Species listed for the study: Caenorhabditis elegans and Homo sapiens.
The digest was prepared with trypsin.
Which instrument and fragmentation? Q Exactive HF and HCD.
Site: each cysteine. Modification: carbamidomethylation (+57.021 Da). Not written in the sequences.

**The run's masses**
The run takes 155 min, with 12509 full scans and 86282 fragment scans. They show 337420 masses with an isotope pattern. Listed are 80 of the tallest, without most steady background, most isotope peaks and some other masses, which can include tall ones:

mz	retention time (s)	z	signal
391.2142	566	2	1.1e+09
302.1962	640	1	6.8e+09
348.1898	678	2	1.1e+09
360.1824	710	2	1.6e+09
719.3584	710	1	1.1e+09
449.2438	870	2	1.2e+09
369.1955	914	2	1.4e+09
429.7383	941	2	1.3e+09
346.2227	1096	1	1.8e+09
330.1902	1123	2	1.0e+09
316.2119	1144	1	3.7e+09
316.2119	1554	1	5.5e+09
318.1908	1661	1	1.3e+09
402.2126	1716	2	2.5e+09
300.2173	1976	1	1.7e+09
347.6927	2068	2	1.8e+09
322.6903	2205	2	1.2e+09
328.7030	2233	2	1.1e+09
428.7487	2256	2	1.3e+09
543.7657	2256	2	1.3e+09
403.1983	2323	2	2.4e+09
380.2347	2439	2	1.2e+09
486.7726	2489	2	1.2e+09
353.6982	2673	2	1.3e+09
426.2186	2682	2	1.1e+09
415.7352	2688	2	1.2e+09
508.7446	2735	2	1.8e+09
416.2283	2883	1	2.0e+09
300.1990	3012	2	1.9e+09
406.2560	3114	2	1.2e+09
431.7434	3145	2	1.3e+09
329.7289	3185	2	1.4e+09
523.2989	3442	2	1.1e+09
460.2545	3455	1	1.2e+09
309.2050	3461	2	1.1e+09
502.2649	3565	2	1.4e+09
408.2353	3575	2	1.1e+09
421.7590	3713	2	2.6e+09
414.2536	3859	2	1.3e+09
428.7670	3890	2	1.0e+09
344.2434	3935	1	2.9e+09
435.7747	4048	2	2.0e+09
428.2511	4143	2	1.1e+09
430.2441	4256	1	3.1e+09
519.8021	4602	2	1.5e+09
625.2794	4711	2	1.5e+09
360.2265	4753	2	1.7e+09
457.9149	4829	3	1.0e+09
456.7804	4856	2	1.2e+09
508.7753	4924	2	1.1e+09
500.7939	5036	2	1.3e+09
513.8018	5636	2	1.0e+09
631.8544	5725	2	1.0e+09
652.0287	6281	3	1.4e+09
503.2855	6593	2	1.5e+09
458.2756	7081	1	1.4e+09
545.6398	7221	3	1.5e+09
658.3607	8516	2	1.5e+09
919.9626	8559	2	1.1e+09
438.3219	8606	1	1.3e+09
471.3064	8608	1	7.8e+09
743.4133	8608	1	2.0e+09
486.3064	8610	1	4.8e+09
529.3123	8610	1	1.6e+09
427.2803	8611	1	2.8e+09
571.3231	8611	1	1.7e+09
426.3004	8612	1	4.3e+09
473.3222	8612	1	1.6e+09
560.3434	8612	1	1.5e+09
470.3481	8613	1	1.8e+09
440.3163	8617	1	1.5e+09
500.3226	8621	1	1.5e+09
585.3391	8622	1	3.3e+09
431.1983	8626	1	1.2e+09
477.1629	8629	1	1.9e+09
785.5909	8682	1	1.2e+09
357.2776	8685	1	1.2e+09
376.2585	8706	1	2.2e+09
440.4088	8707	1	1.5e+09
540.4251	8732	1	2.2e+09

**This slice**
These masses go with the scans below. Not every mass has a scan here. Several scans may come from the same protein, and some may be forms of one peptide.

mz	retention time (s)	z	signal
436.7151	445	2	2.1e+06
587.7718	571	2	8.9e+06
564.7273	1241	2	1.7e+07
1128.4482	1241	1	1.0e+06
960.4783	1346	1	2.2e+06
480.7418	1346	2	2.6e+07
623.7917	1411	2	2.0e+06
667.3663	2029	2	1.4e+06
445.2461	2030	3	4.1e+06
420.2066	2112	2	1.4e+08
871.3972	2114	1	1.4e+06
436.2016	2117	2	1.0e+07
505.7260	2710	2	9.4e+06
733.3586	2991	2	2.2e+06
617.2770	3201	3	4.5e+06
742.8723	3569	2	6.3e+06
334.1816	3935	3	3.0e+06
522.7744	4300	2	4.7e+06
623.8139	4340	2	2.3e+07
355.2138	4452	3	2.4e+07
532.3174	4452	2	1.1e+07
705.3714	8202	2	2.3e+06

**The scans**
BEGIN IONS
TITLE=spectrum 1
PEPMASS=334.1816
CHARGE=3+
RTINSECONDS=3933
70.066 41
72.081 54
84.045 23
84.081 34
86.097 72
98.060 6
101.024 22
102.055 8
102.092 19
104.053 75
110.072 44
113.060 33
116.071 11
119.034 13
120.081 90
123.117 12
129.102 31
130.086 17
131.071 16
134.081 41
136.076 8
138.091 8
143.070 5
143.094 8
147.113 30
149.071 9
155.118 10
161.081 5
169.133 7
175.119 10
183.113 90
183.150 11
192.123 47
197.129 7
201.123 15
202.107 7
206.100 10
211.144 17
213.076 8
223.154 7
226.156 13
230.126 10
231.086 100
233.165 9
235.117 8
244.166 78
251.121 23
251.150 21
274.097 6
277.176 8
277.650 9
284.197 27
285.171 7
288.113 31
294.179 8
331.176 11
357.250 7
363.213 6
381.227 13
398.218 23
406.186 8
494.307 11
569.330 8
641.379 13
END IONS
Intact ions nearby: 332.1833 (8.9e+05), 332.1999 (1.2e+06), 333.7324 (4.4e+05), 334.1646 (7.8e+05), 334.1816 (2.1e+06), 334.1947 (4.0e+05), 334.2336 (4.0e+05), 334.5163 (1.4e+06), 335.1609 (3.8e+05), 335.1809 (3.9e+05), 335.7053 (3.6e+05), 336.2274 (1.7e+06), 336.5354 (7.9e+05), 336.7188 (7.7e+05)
Hits:
1) EVMFLHPK (99%)
Source protein: Methylmalonyl-CoA epimerase, mitochondrial (mce-1, G5EEG4)
Matched peaks: imm(P) (70.066), imm(V) (72.081), imm(E-18) (84.045), imm(K-17) (84.081), imm(L/I) (86.097), a(1) (102.055), imm(M) (104.053), imm(H) (110.072), imm(F) (120.081), y(1)-18 (129.102), y(1)-17 (130.086), y(1) (147.113), a(2) (201.123), y(2)-18 (226.156), y(2) (244.166), y(3)-18 (363.213), y(3) (381.227), internal-FLH (398.218), y(4) (494.307), y(5) (641.379)

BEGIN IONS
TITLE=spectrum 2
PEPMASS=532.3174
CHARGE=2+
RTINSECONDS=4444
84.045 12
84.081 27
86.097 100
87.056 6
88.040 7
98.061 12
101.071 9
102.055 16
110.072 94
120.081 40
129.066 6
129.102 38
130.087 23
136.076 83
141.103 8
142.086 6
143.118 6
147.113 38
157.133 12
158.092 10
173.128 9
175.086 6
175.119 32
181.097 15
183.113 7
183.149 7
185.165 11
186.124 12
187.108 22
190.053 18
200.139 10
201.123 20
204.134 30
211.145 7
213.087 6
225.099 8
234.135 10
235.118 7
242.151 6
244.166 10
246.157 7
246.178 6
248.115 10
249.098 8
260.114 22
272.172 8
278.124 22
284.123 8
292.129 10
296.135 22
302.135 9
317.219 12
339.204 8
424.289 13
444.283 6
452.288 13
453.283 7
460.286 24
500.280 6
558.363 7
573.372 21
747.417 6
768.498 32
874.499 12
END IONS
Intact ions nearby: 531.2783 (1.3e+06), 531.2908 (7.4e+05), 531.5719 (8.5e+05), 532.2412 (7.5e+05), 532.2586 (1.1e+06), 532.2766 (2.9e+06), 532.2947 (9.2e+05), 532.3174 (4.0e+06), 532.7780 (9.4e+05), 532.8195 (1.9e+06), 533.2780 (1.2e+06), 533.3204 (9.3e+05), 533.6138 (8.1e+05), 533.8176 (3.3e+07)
Hits:
1) ASHPLAGLLGK (99%)
Source protein: Methylmalonyl-CoA epimerase, mitochondrial (mce-1, G5EEG4)
Matched peaks: imm(K-17) (84.081), imm(L/I) (86.097), imm(H) (110.072), y(1)-18 (129.102), y(1)-17 (130.087), y(1) (147.113), y(2)-18 (186.124), y(2)-17 (187.108), y(2) (204.134), internal-LAG (242.151), y(5)(2+) (244.166), b(3)-18 (278.124), b(3) (296.135), y(3) (317.219), internal-PLAG (339.204), internal-PLAGL (452.288), y(9)(2+) (453.283), y(6) (558.363), b(8) (747.417), y(8) (768.498)

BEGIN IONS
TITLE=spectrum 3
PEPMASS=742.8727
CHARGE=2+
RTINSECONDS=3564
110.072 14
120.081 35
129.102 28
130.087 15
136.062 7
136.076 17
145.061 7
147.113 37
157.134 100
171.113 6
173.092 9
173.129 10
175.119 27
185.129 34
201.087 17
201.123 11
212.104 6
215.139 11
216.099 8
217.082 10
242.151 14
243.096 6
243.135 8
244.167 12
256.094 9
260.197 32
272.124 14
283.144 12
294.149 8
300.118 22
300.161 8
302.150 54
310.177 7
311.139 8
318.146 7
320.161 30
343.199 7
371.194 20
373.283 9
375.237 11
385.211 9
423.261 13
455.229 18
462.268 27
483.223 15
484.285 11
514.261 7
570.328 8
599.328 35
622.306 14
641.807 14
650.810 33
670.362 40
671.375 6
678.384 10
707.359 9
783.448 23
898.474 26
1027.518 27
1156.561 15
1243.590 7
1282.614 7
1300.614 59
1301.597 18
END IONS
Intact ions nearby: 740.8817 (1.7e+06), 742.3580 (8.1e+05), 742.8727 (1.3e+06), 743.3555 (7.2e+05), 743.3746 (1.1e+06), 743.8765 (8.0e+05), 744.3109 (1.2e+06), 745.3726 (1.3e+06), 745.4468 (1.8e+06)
Hits:
1) AIGTDEDLAHSSIR (75%)
2) AIGSEEDLAHSSIR (10%)
Different peptides fit this precursor.
Matched peaks for the first candidate: imm(H) (110.072), a(2) (157.134), internal-IG (171.113), internal-SI-28 (173.129), y(1) (175.119), b(2) (185.129), internal-SI (201.123), internal-TD (217.082), b(3) (242.151), b(4) (343.199), y(3) (375.237), y(4) (462.268), y(9)(2+) (514.261), y(5) (599.328), y(11)(2+) (622.306), y(12)-18(2+) (641.807), y(12)(2+) (650.810), y(6) (670.362), y(13)(2+) (707.359), y(7) (783.448), y(8) (898.474), y(9) (1027.518), y(11) (1243.590), y(12)-18 (1282.614), y(12) (1300.614)

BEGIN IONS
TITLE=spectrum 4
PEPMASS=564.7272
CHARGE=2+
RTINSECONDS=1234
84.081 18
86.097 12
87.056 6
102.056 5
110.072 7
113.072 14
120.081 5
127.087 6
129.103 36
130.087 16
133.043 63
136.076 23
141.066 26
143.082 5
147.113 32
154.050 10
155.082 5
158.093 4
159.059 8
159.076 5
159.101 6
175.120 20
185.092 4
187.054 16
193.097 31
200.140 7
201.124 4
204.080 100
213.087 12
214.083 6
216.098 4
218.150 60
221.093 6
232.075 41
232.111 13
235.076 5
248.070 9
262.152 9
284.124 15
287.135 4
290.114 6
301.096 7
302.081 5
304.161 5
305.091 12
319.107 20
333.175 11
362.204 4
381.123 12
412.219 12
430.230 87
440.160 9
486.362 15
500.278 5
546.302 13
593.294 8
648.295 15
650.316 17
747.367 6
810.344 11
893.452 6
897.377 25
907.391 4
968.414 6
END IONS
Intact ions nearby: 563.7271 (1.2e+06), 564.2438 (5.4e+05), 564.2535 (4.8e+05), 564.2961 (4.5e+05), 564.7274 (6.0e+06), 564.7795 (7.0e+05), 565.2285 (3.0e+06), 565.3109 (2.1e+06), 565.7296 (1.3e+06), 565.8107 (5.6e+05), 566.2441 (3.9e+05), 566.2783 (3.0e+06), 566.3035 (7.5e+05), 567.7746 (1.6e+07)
Hits:
1) CASCGYPDAK (99%)
Source protein: Ribosomal protein L37 (rpl-37.1, O62388)
Matched peaks: imm(K-17) (84.081), y(1)-18 (129.103), y(1)-17 (130.087), a(1) (133.043), imm(Y) (136.076), internal-AS-18 (141.066), y(1) (147.113), internal-AS (159.076), internal-PD-28 (185.092), internal-GY-28 (193.097), y(2)-18 (200.140), y(2)-17 (201.124), a(2) (204.080), internal-PD (213.087), y(2) (218.150), internal-GY (221.093), b(2) (232.075), internal-SC (248.070), internal-PDA (284.124), b(3)-18 (301.096), internal-SCG (305.091), b(3) (319.107), y(3) (333.175), internal-CGY (381.123), y(4)-18 (412.219), y(4) (430.230), y(5) (593.294), y(6) (650.316), y(7) (810.344), y(8) (897.377), y(9) (968.414)

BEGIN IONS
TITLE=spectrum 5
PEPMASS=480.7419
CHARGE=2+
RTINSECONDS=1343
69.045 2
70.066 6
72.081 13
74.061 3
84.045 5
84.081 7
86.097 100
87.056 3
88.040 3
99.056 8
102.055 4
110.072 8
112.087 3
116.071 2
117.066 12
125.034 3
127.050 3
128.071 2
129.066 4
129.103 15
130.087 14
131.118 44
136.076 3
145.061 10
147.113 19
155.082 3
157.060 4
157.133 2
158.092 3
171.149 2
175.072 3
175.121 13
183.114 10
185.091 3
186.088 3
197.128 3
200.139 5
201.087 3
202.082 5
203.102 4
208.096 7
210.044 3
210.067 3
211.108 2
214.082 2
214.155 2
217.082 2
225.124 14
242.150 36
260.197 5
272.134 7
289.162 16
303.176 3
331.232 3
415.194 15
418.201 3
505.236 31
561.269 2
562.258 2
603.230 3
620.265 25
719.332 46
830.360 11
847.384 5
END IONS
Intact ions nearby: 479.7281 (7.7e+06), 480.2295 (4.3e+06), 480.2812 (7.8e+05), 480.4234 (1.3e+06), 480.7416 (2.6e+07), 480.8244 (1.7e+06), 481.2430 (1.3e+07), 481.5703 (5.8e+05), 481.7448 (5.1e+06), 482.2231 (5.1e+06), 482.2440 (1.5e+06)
Hits:
1) LQVDSENR (99%)
Source protein: Calcium-transporting ATPase (mca-3, Q95XP6)
Matched peaks: imm(V) (72.081), imm(E-18) (84.045), imm(L/I) (86.097), imm(N) (87.056), imm(D) (88.040), imm(E) (102.055), imm(R-17) (112.087), y(1)-17 (158.092), y(1) (175.121), a(2) (214.155), internal-SE (217.082), b(2)-17 (225.124), b(2) (242.150), y(2)-17 (272.134), y(2) (289.162), y(7)-18(2+) (415.194), y(3) (418.201), y(4) (505.236), y(5) (620.265), y(6) (719.332), y(7)-17 (830.360), y(7) (847.384)

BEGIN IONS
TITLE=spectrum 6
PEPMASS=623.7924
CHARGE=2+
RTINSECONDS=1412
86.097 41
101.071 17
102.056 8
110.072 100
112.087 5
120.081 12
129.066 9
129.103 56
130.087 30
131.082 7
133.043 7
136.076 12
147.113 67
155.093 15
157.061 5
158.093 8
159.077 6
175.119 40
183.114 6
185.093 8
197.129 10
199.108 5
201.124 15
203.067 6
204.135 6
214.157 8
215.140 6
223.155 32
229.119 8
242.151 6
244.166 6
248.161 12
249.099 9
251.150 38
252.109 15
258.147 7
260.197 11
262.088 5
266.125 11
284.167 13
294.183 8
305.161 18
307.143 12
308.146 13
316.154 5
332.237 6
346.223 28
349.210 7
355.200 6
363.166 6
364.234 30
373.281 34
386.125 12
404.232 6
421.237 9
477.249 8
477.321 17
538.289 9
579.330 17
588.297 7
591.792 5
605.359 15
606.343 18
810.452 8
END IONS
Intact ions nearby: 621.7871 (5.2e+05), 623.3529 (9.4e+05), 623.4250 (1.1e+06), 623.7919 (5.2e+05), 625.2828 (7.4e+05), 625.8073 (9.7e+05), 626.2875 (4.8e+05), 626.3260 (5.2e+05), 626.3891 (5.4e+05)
Hits:
1) HNM(+15.99)IGDVDTTK (90%)
Source protein: Lipase_3 domain-containing protein (CELE_W06B4.1, Q23196)
Matched peaks: imm(L/I) (86.097), imm(H) (110.072), y(1)-18 (129.103), y(1)-17 (130.087), y(1) (147.113), y(2) (248.161), b(2) (252.109), y(3) (349.210), precursor-64(2+) (591.792)

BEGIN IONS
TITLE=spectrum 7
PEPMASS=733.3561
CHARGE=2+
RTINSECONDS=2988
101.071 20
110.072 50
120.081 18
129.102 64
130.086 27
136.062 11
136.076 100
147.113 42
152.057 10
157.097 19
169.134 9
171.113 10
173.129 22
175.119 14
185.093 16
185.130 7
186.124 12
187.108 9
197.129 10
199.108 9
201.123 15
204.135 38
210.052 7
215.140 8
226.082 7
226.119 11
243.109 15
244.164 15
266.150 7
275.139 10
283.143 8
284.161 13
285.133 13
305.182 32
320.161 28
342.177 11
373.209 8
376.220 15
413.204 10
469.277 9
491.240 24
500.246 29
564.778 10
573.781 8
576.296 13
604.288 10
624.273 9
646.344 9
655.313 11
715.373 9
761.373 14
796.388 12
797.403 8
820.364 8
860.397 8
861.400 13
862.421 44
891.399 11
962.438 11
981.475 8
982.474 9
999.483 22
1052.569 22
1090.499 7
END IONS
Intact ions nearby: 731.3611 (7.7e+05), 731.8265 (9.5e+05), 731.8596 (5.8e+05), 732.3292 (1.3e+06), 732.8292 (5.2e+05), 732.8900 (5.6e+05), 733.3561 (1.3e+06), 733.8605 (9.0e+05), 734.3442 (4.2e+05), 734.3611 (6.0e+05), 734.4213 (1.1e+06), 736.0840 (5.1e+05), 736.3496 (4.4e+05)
Hits:
1) GVYFHTDAAQATGK (99%)
Source protein: cysteine desulfurase (nfs-1, O61741)
Matched peaks: imm(Q) (101.071), imm(H) (110.072), imm(F) (120.081), a(2) (129.102), y(1)-17 (130.086), imm(Y) (136.076), y(1) (147.113), b(2) (157.097), y(2)-18 (186.124), y(2)-17 (187.108), y(2) (204.135), internal-FH (285.133), y(3) (305.182), b(3) (320.161), internal-AAQA (342.177), y(4) (376.220), y(10)-18(2+) (491.240), y(10)(2+) (500.246), y(11)-18(2+) (564.778), y(11)(2+) (573.781), a(5) (576.296), b(5) (604.288), y(7) (646.344), y(12)(2+) (655.313), y(8) (761.373), b(7) (820.364), y(9) (862.421), b(8) (891.399), b(9) (962.438), y(10)-18 (981.475), y(10)-18 iso1 (982.474), y(10) (999.483), b(10) (1090.499)

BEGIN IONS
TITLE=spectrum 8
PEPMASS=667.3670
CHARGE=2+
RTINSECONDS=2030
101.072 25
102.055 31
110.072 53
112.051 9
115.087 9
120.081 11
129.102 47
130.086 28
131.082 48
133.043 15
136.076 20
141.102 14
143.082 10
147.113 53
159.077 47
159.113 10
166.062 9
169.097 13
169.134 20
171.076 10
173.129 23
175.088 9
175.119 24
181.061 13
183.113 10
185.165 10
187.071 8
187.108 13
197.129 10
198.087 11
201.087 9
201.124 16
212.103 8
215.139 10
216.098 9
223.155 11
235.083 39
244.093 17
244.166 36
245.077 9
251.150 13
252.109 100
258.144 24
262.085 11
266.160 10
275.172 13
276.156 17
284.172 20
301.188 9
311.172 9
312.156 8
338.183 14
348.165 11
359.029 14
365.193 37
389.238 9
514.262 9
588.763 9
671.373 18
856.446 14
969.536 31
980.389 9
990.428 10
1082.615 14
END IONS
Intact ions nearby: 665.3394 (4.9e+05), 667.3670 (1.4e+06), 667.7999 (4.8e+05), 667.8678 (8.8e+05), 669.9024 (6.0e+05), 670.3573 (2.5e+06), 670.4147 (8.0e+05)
Hits:
1) NHIITLQTEHK (99%)
Source protein: cysteine desulfurase (nfs-1, O61741)
Matched peaks: imm(Q) (101.072), imm(E) (102.055), imm(H) (110.072), y(1)-18 (129.102), y(1)-17 (130.086), y(1) (147.113), b(2)-17 (235.083), b(2) (252.109), y(2)-18 (266.160), y(2) (284.172), b(3)-17 (348.165), b(3) (365.193), y(4) (514.262), y(7) (856.446), y(8) (969.536), y(9) (1082.615)

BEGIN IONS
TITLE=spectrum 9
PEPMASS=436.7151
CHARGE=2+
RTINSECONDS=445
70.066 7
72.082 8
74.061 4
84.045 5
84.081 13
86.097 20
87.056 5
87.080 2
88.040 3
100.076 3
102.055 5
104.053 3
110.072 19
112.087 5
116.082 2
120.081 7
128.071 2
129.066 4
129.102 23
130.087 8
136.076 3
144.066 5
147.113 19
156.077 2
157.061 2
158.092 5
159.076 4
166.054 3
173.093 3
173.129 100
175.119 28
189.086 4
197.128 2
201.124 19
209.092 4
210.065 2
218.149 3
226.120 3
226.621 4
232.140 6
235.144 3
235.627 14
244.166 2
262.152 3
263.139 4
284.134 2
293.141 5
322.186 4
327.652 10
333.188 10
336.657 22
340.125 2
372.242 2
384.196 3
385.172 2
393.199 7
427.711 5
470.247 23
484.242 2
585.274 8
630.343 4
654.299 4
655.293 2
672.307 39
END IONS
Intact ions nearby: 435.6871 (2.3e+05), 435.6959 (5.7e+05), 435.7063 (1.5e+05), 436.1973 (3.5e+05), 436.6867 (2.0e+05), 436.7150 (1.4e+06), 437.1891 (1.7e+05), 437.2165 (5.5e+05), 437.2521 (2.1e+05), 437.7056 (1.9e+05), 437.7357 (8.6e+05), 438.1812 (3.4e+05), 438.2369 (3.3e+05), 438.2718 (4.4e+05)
Hits:
1) SLSDHTGR (99%)
Source protein: Septin-type G domain-containing protein (unc-61, Q8I4C9)
Matched peaks: imm(T) (74.061), imm(L/I) (86.097), imm(D) (88.040), imm(H) (110.072), imm(R-17) (112.087), y(1)-17 (158.092), internal-TG (159.076), a(2) (173.129), y(1) (175.119), b(2) (201.124), y(4)-18(2+) (226.621), y(2) (232.140), y(4)(2+) (235.627), y(5)-18(2+) (284.134), y(5)(2+) (293.141), y(6)-18(2+) (327.652), y(3) (333.188), y(6)(2+) (336.657), internal-SDH (340.125), y(7)-18(2+) (384.196), b(4)-18 (385.172), y(7)(2+) (393.199), precursor-18(2+) (427.711), y(4) (470.247), y(5) (585.274), y(6)-18 (654.299), y(6) (672.307)

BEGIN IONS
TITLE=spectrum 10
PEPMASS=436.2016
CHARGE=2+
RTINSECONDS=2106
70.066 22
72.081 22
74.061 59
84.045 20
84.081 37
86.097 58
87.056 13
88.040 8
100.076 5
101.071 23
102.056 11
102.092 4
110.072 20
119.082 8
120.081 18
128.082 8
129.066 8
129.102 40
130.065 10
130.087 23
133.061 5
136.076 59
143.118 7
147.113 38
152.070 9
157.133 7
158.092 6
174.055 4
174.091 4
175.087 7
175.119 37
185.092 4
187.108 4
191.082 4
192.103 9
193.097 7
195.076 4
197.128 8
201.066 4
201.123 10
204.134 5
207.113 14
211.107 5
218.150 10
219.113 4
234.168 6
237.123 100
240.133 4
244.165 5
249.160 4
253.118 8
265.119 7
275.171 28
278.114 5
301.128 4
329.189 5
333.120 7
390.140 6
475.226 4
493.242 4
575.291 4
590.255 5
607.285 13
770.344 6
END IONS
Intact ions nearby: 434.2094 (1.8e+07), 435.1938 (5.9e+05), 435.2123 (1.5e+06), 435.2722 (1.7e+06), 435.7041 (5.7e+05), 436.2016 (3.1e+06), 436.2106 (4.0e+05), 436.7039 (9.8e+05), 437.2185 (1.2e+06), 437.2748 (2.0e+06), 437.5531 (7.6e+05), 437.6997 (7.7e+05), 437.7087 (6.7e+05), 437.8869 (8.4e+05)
Hits:
1) TYNW(+31.99)GAK (90%)
Source protein: Ribosomal protein L37 (rpl-37.1, O62388)
Matched peaks: a(1) (74.061), imm(K-17) (84.081), imm(N) (87.056), y(1)-18 (129.102), y(1)-17 (130.087), imm(Y) (136.076), y(1) (147.113), y(2)-17 (201.123), y(2) (218.150), a(2) (237.123), b(2) (265.119), y(3) (275.171), internal-NW(+31.99)G (390.140), y(4) (493.242), y(5)-17 (590.255), y(5) (607.285), y(6) (770.344)

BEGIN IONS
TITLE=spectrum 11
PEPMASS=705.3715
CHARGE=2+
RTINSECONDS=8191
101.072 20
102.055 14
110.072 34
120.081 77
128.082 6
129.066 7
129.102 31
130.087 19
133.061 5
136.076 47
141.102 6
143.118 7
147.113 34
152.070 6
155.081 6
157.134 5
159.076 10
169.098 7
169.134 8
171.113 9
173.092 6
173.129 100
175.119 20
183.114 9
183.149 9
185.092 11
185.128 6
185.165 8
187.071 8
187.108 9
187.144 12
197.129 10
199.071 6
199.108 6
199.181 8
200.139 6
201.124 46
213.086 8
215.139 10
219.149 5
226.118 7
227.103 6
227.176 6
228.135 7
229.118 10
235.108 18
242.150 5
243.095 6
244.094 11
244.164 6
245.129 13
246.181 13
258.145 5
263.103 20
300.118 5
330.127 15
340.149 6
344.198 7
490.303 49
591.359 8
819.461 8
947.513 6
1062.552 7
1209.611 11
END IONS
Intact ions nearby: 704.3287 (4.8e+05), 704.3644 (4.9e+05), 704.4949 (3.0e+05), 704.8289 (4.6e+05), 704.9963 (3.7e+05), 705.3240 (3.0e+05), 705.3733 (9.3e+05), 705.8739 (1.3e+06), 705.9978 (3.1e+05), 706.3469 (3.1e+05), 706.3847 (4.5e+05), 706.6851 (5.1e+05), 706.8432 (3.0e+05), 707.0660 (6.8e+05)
Hits:
1) TVFDQDLTPFVK (99%)
Source protein: Protein irg-2 (irg-2, O16224)
Matched peaks: imm(Q) (101.072), imm(F) (120.081), y(1)-18 (129.102), y(1)-17 (130.087), y(1) (147.113), internal-TP-28 (171.113), a(2) (173.129), b(2)-18 (183.114), internal-LT-28 (187.144), internal-LT-18 (197.129), internal-TP (199.108), b(2) (201.124), internal-LT (215.139), internal-DL (229.118), internal-FD-28 (235.108), internal-DQ (244.094), internal-PF (245.129), y(2) (246.181), internal-FD (263.103), internal-PFV (344.198), y(4) (490.303), y(5) (591.359), y(7) (819.461), y(8) (947.513), y(9) (1062.552), y(10) (1209.611)

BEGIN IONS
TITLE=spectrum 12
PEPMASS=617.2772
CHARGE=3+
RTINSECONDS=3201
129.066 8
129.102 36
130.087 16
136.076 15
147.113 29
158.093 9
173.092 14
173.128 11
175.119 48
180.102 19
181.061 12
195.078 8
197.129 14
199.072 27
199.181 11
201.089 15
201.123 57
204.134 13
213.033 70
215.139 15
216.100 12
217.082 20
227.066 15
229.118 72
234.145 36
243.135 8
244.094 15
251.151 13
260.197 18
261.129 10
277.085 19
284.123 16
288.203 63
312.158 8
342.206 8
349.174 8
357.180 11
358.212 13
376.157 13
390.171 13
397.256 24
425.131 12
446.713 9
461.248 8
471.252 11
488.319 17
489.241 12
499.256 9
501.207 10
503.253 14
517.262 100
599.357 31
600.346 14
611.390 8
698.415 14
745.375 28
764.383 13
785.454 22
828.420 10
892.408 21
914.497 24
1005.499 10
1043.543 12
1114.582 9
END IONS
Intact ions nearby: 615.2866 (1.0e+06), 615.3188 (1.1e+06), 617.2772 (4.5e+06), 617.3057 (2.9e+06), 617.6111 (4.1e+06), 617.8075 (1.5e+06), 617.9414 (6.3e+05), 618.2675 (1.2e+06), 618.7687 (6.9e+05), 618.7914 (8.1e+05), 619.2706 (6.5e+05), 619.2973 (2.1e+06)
Hits:
1) EDSEQM(+15.99)AEESSTLHLK (99%)
Source protein: Pre-mRNA-processing factor 17 (prp-17, O44729)
Matched peaks: y(1)-18 (129.102), y(1)-17 (130.087), y(1) (147.113), a(2) (217.082), b(2)-18 (227.066), y(2) (260.197), y(3) (397.256), y(5) (611.390), y(6) (698.415), y(7) (785.454), y(8) (914.497), y(9) (1043.543), y(10) (1114.582)

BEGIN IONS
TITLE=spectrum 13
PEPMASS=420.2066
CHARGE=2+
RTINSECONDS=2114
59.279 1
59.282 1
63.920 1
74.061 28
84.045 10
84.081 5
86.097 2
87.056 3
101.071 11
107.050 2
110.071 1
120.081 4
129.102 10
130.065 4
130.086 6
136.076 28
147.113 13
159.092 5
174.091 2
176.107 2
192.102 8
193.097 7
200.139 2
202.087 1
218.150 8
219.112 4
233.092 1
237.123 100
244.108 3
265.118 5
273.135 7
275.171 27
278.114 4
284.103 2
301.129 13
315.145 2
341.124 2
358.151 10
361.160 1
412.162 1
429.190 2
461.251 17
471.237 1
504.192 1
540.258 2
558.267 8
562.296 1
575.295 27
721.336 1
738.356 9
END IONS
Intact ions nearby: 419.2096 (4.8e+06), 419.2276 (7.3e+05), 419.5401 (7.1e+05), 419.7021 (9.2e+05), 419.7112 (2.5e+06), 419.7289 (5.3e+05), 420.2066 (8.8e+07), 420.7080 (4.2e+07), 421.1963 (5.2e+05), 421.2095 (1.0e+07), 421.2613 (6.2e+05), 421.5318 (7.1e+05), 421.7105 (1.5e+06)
Against scan 10, this peptide measures about 31.99 Da lighter. Recurring here: scan 10's b(2), y(1), y(2) and y(3). Shifted by that mass: that scan's y(4) to 461.251, y(5) to 575.295, y(6) to 738.356.
Hits:
1) TYNWGAK (99%)
Source protein: Ribosomal protein L37 (rpl-37.1, O62388)
Matched peaks: a(1) (74.061), imm(K-17) (84.081), imm(N) (87.056), y(1)-18 (129.102), y(1)-17 (130.086), imm(Y) (136.076), y(1) (147.113), imm(W) (159.092), y(2)-18 (200.139), y(2) (218.150), a(2) (237.123), internal-WG (244.108), b(2) (265.118), internal-NW-28 (273.135), y(3) (275.171), internal-YN (278.114), internal-NW (301.129), internal-WGA (315.145), internal-NWG (358.151), internal-NWGA (429.190), y(4) (461.251), y(5)-17 (558.267), y(5) (575.295), y(6)-17 (721.336), y(6) (738.356)

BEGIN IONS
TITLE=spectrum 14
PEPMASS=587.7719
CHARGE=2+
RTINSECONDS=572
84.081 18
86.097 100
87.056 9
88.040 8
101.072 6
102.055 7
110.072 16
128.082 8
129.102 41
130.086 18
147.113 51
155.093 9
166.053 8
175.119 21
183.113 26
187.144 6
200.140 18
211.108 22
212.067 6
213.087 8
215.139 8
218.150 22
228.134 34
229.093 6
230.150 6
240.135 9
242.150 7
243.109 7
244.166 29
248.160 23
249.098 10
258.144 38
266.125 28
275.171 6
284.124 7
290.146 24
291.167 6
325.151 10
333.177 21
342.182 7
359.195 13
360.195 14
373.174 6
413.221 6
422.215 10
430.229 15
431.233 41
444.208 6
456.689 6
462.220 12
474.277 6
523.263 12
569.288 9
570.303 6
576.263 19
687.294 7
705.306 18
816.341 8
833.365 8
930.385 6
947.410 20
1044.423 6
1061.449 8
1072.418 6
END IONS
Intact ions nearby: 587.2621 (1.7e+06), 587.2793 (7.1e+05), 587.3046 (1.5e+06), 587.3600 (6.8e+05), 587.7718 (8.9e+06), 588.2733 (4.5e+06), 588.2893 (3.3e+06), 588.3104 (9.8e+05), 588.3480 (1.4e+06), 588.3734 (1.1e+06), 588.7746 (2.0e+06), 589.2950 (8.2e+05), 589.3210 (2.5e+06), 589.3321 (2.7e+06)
Hits:
1) LNNQENEGEK (99%)
Source protein: Phosphatidylcholine transfer protein (C06H2.2, Q17764)
Matched peaks: imm(K-17) (84.081), imm(L/I) (86.097), imm(N) (87.056), imm(Q) (101.072), imm(E) (102.055), y(1)-18 (129.102), y(1)-17 (130.086), y(1) (147.113), a(2) (200.140), b(2)-17 (211.108), b(2) (228.134), internal-NN (229.093), internal-NQ (243.109), y(2)-18 (258.144), b(3)-17 (325.151), y(3) (333.177), y(4)-18 (444.208), y(4) (462.220), y(5) (576.263), y(6)-18 (687.294), y(6) (705.306), y(7)-17 (816.341), y(7) (833.365), y(8)-17 (930.385), y(8) (947.410), y(9)-17 (1044.423), y(9) (1061.449)

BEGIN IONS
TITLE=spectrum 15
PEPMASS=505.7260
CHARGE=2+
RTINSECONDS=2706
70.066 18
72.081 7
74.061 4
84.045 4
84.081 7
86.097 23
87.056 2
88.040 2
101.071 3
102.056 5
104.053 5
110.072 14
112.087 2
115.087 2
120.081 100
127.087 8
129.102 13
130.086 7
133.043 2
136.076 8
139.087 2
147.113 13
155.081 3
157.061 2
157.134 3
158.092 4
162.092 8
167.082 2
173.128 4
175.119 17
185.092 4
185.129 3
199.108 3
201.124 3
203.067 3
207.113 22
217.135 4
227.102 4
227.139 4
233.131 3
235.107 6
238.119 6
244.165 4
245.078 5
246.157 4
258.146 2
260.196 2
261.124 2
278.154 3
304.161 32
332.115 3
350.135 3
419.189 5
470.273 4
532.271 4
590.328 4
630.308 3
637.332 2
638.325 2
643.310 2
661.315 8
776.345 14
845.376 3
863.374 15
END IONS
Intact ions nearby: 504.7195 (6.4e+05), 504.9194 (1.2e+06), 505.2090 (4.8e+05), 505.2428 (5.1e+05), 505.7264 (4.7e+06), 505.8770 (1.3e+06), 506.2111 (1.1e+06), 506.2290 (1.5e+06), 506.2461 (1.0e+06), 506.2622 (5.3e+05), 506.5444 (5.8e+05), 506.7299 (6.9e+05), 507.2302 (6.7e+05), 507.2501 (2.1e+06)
Hits:
1) FSDEIDER (99%)
Source protein: Peptidyl-prolyl cis-trans isomerase (cyn-12, Q18445)
Matched peaks: imm(E-18) (84.045), imm(L/I) (86.097), imm(D) (88.040), imm(E) (102.056), imm(R-17) (112.087), imm(F) (120.081), y(1)-17 (158.092), y(1) (175.119), internal-SD (203.067), a(2) (207.113), b(2) (235.107), internal-DE (245.078), y(2) (304.161), b(3) (350.135), y(3) (419.189), y(4) (532.271), y(5)-18 (643.310), y(5) (661.315), y(6) (776.345), y(7) (863.374)

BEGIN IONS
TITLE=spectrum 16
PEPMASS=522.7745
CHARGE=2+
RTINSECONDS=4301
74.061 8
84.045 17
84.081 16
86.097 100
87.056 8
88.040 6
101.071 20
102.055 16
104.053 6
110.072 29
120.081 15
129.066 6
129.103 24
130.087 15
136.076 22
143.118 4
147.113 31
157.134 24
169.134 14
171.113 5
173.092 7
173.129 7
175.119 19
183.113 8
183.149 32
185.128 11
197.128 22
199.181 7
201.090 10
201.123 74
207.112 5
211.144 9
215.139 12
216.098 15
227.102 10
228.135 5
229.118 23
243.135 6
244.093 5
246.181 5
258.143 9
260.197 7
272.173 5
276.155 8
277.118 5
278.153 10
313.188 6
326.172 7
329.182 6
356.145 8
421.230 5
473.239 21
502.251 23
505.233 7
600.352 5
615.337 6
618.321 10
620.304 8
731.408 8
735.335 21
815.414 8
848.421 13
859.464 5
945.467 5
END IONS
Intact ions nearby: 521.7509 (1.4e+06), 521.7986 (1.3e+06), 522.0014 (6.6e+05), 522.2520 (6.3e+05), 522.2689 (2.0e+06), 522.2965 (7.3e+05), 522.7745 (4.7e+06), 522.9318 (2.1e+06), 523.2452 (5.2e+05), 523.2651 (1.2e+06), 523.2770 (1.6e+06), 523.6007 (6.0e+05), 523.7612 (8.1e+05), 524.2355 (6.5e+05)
Hits:
1) VPIDVNEMK (99%)
Source protein: cysteine desulfurase (nfs-1, O61741)
Matched peaks: imm(E-18) (84.045), imm(K-17) (84.081), imm(L/I) (86.097), imm(N) (87.056), imm(D) (88.040), imm(E) (102.055), imm(M) (104.053), y(1)-18 (129.103), y(1)-17 (130.087), y(1) (147.113), a(2) (169.134), b(2) (197.128), y(2) (278.153), internal-PID (326.172), y(8)(2+) (473.239), y(5) (620.304), y(6) (735.335), y(7) (848.421), y(8) (945.467)

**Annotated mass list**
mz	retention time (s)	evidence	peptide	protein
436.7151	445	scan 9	SLSDHTGR	unc-61
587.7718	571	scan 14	LNNQENEGEK	C06H2.2
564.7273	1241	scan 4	CASCGYPDAK	rpl-37.1
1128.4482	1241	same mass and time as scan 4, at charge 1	CASCGYPDAK	rpl-37.1
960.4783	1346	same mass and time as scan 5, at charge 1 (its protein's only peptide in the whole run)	LQVDSENR	mca-3 (rests on one peptide)
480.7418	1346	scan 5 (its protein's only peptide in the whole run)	LQVDSENR	mca-3 (rests on one peptide)
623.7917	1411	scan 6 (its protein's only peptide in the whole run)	HNM(+15.99)IGDVDTTK	Lipase_3 domain-containing protein (Q23196) (rests on one peptide)
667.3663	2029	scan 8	NHIITLQTEHK	nfs-1
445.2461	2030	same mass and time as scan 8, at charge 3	NHIITLQTEHK	nfs-1
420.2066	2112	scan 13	TYNWGAK	rpl-37.1
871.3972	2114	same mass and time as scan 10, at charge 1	TYNW(+31.99)GAK	rpl-37.1
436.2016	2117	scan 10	TYNW(+31.99)GAK	rpl-37.1
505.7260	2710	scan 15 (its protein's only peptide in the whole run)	FSDEIDER	cyn-12 (rests on one peptide)
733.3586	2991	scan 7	GVYFHTDAAQATGK	nfs-1
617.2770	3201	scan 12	EDSEQM(+15.99)AEESSTLHLK	prp-17
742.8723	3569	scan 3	AIGTDEDLAHSSIR (uncertain)	-
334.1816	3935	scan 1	EVMFLHPK	mce-1
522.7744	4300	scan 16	VPIDVNEMK	nfs-1
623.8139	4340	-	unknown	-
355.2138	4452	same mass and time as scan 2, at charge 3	ASHPLAGLLGK	mce-1
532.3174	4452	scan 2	ASHPLAGLLGK	mce-1
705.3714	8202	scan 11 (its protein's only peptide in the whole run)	TVFDQDLTPFVK	irg-2 (rests on one peptide)

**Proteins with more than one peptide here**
- Scans 1 and 2: 2 peptides of Methylmalonyl-CoA epimerase, mitochondrial (mce-1, G5EEG4). These scans cover residues 24-34 and 143-150 of its 162 residues.
- Scans 4, 10 and 13: 2 peptides of Ribosomal protein L37 (rpl-37.1, O62388). These scans cover residues 34-43 and 46-52 of its 92 residues.
- Scans 7, 8 and 16: 3 peptides of cysteine desulfurase (nfs-1, O61741). These scans cover residues 102-112 and 181-203 of its 412 residues.